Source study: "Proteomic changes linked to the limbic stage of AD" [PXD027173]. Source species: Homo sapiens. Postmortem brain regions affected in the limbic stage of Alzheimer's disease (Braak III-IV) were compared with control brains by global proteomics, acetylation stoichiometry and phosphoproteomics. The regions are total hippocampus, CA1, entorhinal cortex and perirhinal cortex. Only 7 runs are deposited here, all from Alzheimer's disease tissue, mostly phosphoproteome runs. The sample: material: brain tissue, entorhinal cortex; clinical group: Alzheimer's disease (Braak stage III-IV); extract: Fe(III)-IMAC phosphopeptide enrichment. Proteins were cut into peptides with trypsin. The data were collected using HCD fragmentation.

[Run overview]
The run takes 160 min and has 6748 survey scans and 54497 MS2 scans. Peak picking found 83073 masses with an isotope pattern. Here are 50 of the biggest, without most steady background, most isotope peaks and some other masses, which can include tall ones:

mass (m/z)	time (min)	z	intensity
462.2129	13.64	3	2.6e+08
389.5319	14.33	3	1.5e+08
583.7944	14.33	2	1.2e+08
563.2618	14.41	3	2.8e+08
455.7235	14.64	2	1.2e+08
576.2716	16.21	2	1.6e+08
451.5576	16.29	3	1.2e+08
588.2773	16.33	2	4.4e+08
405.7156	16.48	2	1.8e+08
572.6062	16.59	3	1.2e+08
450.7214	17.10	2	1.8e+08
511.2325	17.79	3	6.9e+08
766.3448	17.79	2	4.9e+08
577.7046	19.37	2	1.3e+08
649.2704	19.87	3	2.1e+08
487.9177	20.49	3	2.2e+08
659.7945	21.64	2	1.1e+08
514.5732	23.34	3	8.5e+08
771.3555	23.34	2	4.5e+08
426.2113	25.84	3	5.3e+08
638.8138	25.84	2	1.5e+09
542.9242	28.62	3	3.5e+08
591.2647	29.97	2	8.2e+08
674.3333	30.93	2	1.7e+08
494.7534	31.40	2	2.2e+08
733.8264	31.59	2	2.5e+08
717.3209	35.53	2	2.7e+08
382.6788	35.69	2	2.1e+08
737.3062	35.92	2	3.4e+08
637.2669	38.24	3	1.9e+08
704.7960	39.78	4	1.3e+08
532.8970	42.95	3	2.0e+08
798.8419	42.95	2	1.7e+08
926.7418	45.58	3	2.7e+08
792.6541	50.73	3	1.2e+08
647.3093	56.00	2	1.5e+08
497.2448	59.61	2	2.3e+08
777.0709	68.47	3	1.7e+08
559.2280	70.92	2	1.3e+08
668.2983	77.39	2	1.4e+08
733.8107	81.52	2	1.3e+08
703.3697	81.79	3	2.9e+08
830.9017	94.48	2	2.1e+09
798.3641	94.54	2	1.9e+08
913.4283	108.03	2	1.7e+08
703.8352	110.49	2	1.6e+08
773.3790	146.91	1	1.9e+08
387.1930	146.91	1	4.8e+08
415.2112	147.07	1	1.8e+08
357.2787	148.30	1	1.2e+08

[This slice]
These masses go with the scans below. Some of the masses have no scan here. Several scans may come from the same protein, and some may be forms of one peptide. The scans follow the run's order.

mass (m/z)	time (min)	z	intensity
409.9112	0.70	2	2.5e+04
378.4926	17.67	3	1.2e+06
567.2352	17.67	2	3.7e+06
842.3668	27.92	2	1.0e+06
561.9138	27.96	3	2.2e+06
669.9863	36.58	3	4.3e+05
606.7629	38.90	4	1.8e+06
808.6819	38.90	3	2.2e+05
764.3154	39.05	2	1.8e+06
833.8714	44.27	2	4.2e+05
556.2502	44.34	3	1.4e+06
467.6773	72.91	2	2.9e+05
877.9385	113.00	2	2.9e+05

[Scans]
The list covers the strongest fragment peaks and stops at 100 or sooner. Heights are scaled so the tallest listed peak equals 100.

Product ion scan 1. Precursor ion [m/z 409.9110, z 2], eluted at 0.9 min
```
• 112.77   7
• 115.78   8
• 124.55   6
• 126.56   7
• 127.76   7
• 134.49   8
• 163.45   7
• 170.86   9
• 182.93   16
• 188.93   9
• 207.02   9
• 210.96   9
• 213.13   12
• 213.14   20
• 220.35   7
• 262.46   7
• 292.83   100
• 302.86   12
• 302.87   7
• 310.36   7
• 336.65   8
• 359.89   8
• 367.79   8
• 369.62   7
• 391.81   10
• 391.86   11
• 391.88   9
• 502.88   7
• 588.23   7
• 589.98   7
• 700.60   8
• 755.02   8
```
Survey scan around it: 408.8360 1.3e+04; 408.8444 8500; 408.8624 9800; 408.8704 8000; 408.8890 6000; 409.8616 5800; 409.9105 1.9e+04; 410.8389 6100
ID: unassigned

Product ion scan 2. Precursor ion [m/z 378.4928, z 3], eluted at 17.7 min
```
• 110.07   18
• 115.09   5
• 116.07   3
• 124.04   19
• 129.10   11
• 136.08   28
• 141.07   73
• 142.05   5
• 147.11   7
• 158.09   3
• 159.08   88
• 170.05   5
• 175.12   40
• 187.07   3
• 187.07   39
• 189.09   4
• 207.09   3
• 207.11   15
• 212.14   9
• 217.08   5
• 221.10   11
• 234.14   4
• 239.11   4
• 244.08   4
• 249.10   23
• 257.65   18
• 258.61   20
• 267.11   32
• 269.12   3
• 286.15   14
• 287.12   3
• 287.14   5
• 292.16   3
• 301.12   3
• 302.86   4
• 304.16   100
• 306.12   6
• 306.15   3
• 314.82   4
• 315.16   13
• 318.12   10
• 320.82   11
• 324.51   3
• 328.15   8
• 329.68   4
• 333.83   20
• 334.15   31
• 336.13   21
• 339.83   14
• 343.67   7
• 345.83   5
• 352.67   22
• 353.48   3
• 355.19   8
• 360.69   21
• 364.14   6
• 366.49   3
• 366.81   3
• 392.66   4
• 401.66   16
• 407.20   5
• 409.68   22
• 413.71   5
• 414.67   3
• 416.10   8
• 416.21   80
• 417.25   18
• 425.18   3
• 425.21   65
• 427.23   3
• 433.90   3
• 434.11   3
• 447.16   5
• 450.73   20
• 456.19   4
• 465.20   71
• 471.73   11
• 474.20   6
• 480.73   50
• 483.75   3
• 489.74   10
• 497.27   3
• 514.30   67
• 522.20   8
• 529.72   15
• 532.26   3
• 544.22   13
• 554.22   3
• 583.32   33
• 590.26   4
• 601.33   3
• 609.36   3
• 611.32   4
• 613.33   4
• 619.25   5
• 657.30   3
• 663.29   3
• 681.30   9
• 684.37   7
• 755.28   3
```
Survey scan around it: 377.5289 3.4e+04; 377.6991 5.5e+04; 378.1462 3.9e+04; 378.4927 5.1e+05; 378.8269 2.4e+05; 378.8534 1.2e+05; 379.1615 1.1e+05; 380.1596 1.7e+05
ID: GEEHS(+79.97)PLER
Certainty: very high, 99%
Assignments:
- y1, 175.12
- y2, 304.16
- y3, 417.25
- y4, 514.30
- y4++, 257.65
- y5, 681.30
- y6++, 409.68
- y7++, 474.20
- b2, 187.07
- y1-NH3, 158.09
- y2-H2O, 286.15
- y2-NH3, 287.14
- y4-NH3, 497.27
- y5-H3PO4, 583.32
- y5-H2O, 663.29
- y5-H3PO4++, 292.16
- y6-H3PO4++, 360.69
- y7-H3PO4++, 425.21
- y7-H2O++, 465.20
- y8-H3PO4++, 489.74
- y8-H2O++, 529.72
- b5-H3PO4, 522.20
- b6-H3PO4, 619.25
- a2, 159.08
- p-H3PO4+++, 345.83
- internal EH-CO, 239.11
- internal EH-H2O, 249.10
- internal EH, 267.11
- internal EHS(+79.97)-H2O, 416.10
- internal EHS(+79.97), 434.11
- imm. H, 110.07

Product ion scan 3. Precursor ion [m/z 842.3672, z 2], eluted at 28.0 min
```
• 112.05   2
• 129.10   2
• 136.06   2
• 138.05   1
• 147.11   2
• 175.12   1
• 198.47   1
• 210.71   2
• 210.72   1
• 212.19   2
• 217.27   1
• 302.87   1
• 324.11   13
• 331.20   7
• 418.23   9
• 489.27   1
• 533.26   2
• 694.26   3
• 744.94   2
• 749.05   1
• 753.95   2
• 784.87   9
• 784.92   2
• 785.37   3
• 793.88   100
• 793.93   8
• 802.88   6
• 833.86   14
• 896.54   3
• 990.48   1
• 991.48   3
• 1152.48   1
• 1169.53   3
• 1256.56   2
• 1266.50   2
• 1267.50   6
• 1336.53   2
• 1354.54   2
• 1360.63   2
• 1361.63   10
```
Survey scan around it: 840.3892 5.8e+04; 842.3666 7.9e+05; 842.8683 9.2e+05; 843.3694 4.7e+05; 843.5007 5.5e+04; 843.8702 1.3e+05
ID: RS(+79.97)PSADQSLEDSPSK
Certainty: high, 90%
Assignments:
- y1, 147.11
- y3, 331.20
- y4, 418.23
- y5, 533.26
- y9, 990.48
- y13, 1360.63
- b2, 324.11
- b6, 694.26
- b11, 1266.50
- y1-H2O, 129.10

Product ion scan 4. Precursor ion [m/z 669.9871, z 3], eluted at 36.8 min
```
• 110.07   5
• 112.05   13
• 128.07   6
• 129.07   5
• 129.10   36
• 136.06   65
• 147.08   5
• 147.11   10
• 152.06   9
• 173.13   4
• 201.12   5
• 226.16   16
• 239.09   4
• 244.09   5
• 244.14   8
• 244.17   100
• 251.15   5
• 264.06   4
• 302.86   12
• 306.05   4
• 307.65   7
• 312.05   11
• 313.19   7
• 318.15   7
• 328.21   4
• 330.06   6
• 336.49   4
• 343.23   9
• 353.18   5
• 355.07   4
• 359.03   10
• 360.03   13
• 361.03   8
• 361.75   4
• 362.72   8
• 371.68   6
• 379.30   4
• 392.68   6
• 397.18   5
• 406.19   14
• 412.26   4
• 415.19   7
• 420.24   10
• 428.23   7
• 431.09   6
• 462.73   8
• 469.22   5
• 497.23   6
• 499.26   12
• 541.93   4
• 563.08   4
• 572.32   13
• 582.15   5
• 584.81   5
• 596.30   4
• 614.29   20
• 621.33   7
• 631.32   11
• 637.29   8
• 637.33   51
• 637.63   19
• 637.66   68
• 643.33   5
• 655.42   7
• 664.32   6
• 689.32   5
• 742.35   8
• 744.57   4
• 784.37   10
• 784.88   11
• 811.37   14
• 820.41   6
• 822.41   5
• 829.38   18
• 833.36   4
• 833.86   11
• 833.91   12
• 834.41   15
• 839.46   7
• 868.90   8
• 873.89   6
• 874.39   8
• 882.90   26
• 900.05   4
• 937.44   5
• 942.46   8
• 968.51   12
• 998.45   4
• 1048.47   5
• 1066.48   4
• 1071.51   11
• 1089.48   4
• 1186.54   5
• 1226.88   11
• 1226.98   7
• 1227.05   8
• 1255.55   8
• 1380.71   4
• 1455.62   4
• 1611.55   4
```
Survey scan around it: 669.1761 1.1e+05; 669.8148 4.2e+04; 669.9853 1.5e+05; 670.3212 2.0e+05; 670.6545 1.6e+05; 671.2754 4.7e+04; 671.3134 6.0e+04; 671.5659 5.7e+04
ID: RSPSADQSLEDS(+79.97)PSKVPK
Certainty: high, 95%
Assignments:
- y1, 147.11
- y2, 244.17
- y3, 343.23
- y6, 655.42
- y6++, 328.21
- y7, 822.41
- y8, 937.44
- y8++, 469.22
- y9, 1066.48
- b2, 244.14
- b4, 428.23
- b5, 499.26
- b6, 614.29
- b6++, 307.65
- b7, 742.35
- b7++, 371.68
- b8, 829.38
- b8++, 415.19
- b9, 942.46
- b10, 1071.51
- b11, 1186.54
- b15++, 833.36
- b16++, 882.90
- y1-H2O, 129.10
- y2-H2O, 226.16
- y7-H3PO4++, 362.72
- y8-H3PO4, 839.46
- y8-H3PO4++, 420.24
- y9-H3PO4, 968.51
- y9-H2O, 1048.47
- y11-H3PO4++, 584.81
- y12-NH3++, 689.32
- b8-H2O, 811.37
- b8-H2O++, 406.19
- b9-H2O++, 462.73
- b12-H3PO4, 1255.55
- b15-H3PO4++, 784.37
- b16-H3PO4++, 833.91
- b16-H2O++, 873.89
- b16-NH3++, 874.39
- p-H3PO4+++, 637.33
- p-NH3+++, 664.32
- internal SL-CO, 173.13
- internal SL, 201.12
- internal DQ, 244.09
- internal PSK, 313.19
- internal PSKV, 412.26
- p-H3PO4+++ isotope, 637.66
- b15-H3PO4++ isotope, 784.88
- b16-H3PO4++ isotope, 834.41

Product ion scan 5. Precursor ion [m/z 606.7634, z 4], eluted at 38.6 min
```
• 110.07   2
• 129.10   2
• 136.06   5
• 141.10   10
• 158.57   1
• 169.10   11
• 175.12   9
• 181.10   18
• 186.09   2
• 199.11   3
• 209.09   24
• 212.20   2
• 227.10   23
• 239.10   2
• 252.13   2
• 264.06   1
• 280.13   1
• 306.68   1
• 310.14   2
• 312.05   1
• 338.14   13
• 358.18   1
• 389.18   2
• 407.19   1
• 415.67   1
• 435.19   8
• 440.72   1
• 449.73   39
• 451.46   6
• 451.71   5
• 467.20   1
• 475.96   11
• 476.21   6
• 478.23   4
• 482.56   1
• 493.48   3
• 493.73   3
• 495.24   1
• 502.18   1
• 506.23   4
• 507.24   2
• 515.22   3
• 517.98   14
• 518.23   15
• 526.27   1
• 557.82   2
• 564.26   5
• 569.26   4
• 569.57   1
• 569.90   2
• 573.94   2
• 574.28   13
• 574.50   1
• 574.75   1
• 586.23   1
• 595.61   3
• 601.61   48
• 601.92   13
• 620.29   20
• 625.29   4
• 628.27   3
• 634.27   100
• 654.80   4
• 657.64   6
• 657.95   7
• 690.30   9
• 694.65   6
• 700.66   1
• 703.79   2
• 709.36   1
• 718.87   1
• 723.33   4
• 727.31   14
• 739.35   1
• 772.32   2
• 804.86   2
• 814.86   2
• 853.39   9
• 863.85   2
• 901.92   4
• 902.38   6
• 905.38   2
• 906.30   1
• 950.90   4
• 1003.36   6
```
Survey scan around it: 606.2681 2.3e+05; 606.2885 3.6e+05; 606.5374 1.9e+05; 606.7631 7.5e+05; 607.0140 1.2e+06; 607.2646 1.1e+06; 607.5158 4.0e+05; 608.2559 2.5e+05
ID: EPEPAPPYHS(+79.97)PEDSREHVDR
Certainty: very high, 99%
Assignments:
- y1, 175.12
- y4, 526.27
- y7++, 449.73
- y8++, 507.24
- y10++, 620.29
- y11++, 703.79
- y12++, 772.32
- y12+++, 515.22
- y13+++, 569.57
- y14++, 902.38
- y14+++, 601.92
- y15++, 950.90
- y15+++, 634.27
- y16+++, 657.95
- y17+++, 690.30
- y17++++, 517.98
- y19++++, 574.50
- b2, 227.10
- y7-H2O++, 440.72
- y11-H3PO4++, 654.80
- y12-H3PO4++, 723.33
- y13-H3PO4++, 804.86
- y14-H3PO4++, 853.39
- y15-H3PO4++, 901.92
- b2-H2O, 209.09
- b3-H2O, 338.14
- b4-H2O, 435.19
- b5-H2O, 506.23
- a2, 199.11
- internal PA-CO, 141.10
- internal PA, 169.10
- internal PPY, 358.18
- internal PPYH, 495.24
- imm. H, 110.07
- y17++++ isotope, 518.23
- y13+++ isotope, 569.90
- y19++++ isotope, 574.75

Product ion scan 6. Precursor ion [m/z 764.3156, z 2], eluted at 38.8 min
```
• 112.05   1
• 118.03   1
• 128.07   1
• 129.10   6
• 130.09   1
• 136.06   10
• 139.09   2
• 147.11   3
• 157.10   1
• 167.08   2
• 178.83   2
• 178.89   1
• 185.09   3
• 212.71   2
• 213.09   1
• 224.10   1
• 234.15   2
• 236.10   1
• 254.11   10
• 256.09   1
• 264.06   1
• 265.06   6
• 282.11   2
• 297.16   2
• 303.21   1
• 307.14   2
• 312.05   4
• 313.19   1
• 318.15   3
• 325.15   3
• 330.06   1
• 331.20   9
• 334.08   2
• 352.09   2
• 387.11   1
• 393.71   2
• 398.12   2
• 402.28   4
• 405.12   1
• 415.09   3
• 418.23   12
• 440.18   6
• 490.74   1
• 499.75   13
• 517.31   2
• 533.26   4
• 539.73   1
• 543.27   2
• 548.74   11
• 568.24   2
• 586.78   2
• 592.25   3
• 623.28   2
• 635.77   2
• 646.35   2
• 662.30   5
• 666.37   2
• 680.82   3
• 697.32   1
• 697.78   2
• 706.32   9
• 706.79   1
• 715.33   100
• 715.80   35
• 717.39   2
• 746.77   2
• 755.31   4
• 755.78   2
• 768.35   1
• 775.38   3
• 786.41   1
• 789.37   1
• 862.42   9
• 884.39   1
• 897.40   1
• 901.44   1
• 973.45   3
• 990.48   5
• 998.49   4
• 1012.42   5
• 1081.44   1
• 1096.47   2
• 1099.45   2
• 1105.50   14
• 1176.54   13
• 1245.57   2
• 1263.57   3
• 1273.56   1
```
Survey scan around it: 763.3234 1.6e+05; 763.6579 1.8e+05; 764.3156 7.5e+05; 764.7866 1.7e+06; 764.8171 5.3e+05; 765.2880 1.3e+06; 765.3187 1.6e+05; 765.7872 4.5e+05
Compared with scan 3, this peptide measures about 156.10 Da lighter. Recurring here: that scan's y1, y3, y4, y5 and y9.
ID: S(+79.97)PSADQSLEDSPSK
Certainty: very high, 99%
Assignments:
- y1, 147.11
- y2, 234.15
- y3, 331.20
- y4, 418.23
- y5, 533.26
- y6, 662.30
- y7, 775.38
- y8, 862.42
- y9, 990.48
- y10, 1105.50
- y11, 1176.54
- y12, 1263.57
- y13++, 680.82
- b2, 265.06
- b3, 352.09
- y1-H2O, 129.10
- y1-NH3, 130.09
- y3-H2O, 313.19
- y9-NH3, 973.45
- y12-H2O, 1245.57
- y12-H2O++, 623.28
- b2-H3PO4, 167.08
- b3-H3PO4, 254.11
- b3-H2O, 334.08
- b4-H3PO4, 325.15
- b4-H2O, 405.12
- b5-H3PO4, 440.18
- b6-H3PO4, 568.24
- b8-H3PO4, 768.35
- b9-H3PO4, 897.40
- b10-H3PO4, 1012.42
- b11-H3PO4, 1099.45
- p-H3PO4++, 715.33
- p-H2O++, 755.31
- internal PS-CO, 157.10
- internal PS, 185.09

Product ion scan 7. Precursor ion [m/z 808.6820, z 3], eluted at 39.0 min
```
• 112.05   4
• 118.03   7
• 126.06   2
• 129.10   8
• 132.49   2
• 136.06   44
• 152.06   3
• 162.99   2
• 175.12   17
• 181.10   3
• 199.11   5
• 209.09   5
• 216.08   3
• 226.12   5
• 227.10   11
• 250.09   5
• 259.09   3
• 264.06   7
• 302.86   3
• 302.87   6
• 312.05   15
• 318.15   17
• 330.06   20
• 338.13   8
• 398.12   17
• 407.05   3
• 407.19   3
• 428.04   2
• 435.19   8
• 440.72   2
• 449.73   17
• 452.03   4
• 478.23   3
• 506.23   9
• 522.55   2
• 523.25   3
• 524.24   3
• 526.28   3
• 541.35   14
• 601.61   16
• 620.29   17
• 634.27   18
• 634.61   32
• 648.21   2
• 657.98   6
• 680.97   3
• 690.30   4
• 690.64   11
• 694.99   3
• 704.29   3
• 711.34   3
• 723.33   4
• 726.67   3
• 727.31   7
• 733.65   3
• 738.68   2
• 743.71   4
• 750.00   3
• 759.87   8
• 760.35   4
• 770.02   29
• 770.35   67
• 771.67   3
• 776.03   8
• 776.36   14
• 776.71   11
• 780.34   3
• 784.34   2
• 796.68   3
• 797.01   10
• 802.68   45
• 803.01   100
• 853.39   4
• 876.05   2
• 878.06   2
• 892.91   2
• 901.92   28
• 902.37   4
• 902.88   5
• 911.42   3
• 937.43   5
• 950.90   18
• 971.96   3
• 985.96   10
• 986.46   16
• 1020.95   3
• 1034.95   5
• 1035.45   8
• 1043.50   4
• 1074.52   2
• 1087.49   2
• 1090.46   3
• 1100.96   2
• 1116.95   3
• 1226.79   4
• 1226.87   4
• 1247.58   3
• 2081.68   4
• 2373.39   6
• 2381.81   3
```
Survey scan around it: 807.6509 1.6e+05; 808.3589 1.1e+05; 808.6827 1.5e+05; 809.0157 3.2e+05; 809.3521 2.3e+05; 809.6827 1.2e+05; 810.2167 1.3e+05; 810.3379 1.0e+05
The same neutral mass as scan 5, at another charge and at about the same time. Shared peaks include that scan's b2, y1, y4, y7++, y10++, y14++, y15++ and y17+++.
ID: EPEPAPPYHS(+79.97)PEDSREHVDR
Certainty: very high, 99%
Assignments:
- y1, 175.12
- y4, 526.28
- y7++, 449.73
- y10++, 620.29
- y14++, 902.37
- y15++, 950.90
- y17++, 1034.95
- y17+++, 690.30
- b2, 227.10
- b5, 524.24
- y7-H2O++, 440.72
- y12-H3PO4++, 723.33
- y14-H3PO4++, 853.39
- y15-H3PO4++, 901.92
- y16-H3PO4++, 937.43
- y17-H3PO4++, 985.96
- y18-H2O++, 1090.46
- b2-H2O, 209.09
- b3-H2O, 338.13
- b4-H2O, 435.19
- b5-H2O, 506.23
- b10-H3PO4, 1087.49
- b19-NH3++, 1116.95
- a2, 199.11
- p-H3PO4+++, 776.03
- p-H2O+++, 802.68
- p-NH3+++, 803.01
- p-H3PO4+++ isotope, 776.36
- y14++ isotope, 902.88
- y17-H3PO4++ isotope, 986.46
- y17++ isotope, 1035.45

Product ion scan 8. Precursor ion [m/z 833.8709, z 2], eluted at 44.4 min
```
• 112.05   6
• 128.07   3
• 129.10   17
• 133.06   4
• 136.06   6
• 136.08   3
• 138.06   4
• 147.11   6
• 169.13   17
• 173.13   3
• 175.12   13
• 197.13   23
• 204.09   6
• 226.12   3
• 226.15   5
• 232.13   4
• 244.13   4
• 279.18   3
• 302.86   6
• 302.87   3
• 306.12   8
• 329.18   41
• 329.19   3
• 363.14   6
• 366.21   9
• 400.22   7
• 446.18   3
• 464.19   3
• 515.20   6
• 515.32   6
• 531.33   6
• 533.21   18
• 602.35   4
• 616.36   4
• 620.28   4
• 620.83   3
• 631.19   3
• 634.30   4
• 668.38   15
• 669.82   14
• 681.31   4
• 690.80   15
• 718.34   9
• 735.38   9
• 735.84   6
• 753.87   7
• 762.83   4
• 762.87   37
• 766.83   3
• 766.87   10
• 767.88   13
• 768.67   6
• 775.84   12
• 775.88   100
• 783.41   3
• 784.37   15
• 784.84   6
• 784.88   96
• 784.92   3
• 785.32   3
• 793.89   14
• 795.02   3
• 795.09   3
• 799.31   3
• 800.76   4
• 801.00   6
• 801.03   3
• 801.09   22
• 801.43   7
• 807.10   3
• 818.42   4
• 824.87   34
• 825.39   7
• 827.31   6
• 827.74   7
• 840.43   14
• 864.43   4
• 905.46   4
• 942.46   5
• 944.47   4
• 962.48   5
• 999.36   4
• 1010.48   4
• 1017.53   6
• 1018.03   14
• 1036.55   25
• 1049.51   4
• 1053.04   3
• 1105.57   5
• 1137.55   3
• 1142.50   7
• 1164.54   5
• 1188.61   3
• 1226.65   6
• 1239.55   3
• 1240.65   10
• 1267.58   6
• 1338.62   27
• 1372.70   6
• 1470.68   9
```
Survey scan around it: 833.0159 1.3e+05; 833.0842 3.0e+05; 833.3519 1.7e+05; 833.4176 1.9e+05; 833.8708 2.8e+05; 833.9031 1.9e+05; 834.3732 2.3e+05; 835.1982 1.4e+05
ID: (-17.03)-QGHGTS(+79.97)PVGDHGSLVR
Certainty: very high, 98%
Assignments:
- y1, 175.12
- y5, 531.33
- y6, 668.38
- y7, 783.41
- y8, 840.43
- y10, 1036.55
- y13++, 681.31
- b3, 306.12
- b4, 363.14
- b5, 464.19
- b6, 631.19
- b8, 827.31
- b10, 999.36
- y11-H3PO4, 1105.57
- b5-H2O, 446.18
- b6-H3PO4, 533.21
- a8, 799.31
- p-H3PO4++, 784.88
- p-H2O++, 824.87

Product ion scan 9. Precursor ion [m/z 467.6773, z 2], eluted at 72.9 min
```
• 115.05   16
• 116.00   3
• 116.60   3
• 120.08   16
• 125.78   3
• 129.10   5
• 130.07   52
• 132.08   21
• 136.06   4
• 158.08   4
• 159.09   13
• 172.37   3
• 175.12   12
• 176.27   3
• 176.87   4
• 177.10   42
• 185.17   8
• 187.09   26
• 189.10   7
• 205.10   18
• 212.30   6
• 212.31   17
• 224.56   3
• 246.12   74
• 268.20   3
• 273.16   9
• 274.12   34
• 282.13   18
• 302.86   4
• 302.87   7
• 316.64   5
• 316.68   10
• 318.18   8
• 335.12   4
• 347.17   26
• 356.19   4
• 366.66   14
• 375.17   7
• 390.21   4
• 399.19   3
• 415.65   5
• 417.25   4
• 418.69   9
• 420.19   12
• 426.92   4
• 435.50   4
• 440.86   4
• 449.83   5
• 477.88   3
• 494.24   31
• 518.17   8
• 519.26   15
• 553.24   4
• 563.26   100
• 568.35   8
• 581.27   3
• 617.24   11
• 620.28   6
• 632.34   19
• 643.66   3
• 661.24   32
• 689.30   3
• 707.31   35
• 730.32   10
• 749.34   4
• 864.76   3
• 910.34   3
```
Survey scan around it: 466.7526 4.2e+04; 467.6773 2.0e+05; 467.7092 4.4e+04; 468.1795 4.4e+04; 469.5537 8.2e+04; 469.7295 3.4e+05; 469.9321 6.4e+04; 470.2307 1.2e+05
ID: SWS(+79.97)FGDR
Certainty: very high, 99%
Assignments:
- y1, 175.12
- y3, 347.17
- y4, 494.24
- y5, 661.24
- b2, 274.12
- y5-H3PO4, 563.26
- y5-H3PO4++, 282.13
- y6-H3PO4, 749.34
- y6-H3PO4++, 375.17
- y6-NH3++, 415.65
- a2, 246.12
- p-H3PO4++, 418.69
- internal FG-CO, 177.10
- internal FG, 205.10
- imm. F, 120.08
- imm. W, 159.09

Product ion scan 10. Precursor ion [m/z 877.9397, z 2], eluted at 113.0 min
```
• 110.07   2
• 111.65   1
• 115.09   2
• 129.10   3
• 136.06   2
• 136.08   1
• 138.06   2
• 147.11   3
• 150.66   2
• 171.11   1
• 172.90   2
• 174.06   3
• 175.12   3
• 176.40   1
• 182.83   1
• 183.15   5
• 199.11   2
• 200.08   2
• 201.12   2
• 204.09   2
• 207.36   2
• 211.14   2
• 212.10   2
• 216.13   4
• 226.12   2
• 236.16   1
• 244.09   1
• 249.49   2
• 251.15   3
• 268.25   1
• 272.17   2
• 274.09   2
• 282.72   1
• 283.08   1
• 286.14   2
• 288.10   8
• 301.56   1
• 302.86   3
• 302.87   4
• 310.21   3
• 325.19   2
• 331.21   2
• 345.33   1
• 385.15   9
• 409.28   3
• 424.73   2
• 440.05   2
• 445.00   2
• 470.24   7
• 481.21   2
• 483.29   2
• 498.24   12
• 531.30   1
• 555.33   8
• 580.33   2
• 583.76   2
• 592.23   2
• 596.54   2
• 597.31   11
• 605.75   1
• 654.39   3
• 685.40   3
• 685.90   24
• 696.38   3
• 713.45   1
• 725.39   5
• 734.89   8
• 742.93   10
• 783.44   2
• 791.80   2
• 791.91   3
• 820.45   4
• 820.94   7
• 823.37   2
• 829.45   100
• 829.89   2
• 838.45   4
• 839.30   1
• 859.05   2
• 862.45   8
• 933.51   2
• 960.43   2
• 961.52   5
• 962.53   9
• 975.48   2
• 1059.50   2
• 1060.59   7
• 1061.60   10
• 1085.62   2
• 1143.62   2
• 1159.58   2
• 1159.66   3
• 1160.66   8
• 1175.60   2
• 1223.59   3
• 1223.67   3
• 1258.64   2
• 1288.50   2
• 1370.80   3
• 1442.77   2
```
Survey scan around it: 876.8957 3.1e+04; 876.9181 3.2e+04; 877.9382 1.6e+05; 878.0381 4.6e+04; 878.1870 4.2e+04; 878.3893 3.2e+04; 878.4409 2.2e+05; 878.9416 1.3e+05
ID: (+42.01)-MNPIVVVHGGGAGPIS(+79.97)K
Certainty: very high, 99%
Assignments:
- y1, 147.11
- y9, 823.37
- y10, 960.43
- y11, 1059.50
- b1, 174.06
- b2, 288.10
- b3, 385.15
- b4, 498.24
- b5, 597.31
- b6, 696.38
- y1-H2O, 129.10
- y2-H3PO4, 216.13
- y5-H3PO4, 483.29
- y9-H3PO4, 725.39
- y10-H3PO4, 862.45
- y11-H3PO4, 961.52
- y12-H3PO4, 1060.59
- y13-H3PO4, 1159.66
- y13-H3PO4++, 580.33
- y15-H3PO4++, 685.40
- b4-NH3, 481.21
- a4, 470.24
- internal AGP, 226.12
- internal PIV, 310.21
- internal NPI, 325.19
- internal PIVV, 409.28
- imm. H, 110.07
- y12-H3PO4 isotope, 1061.60

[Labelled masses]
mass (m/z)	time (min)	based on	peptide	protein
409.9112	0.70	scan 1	unknown	-
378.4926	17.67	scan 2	GEEHS(+79.97)PLER	CACNB3
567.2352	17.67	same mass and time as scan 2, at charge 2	GEEHS(+79.97)PLER	CACNB3
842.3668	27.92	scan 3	RS(+79.97)PSADQSLEDSPSK	KCNQ2
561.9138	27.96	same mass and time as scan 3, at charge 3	RS(+79.97)PSADQSLEDSPSK	KCNQ2
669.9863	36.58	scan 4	RSPSADQSLEDS(+79.97)PSKVPK	KCNQ2
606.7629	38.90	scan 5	EPEPAPPYHS(+79.97)PEDSREHVDR	KCNQ2
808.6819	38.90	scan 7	EPEPAPPYHS(+79.97)PEDSREHVDR	KCNQ2
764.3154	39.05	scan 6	S(+79.97)PSADQSLEDSPSK	KCNQ2
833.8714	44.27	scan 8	(-17.03)-QGHGTS(+79.97)PVGDHGSLVR	KCNQ2
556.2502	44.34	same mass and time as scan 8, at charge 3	(-17.03)-QGHGTS(+79.97)PVGDHGSLVR	KCNQ2
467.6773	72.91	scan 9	SWS(+79.97)FGDR	KCNQ2
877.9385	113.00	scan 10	(+42.01)-MNPIVVVHGGGAGPIS(+79.97)K	ASRGL1

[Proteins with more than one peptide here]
- Scans 3, 4, 5, 6, 7, 8 and 9: 6 peptides of Potassium voltage-gated channel subfamily KQT member 2 (KCNQ2, O43526). These scans cover residues 465-489, 663-682 and 726-741 of its 872 residues.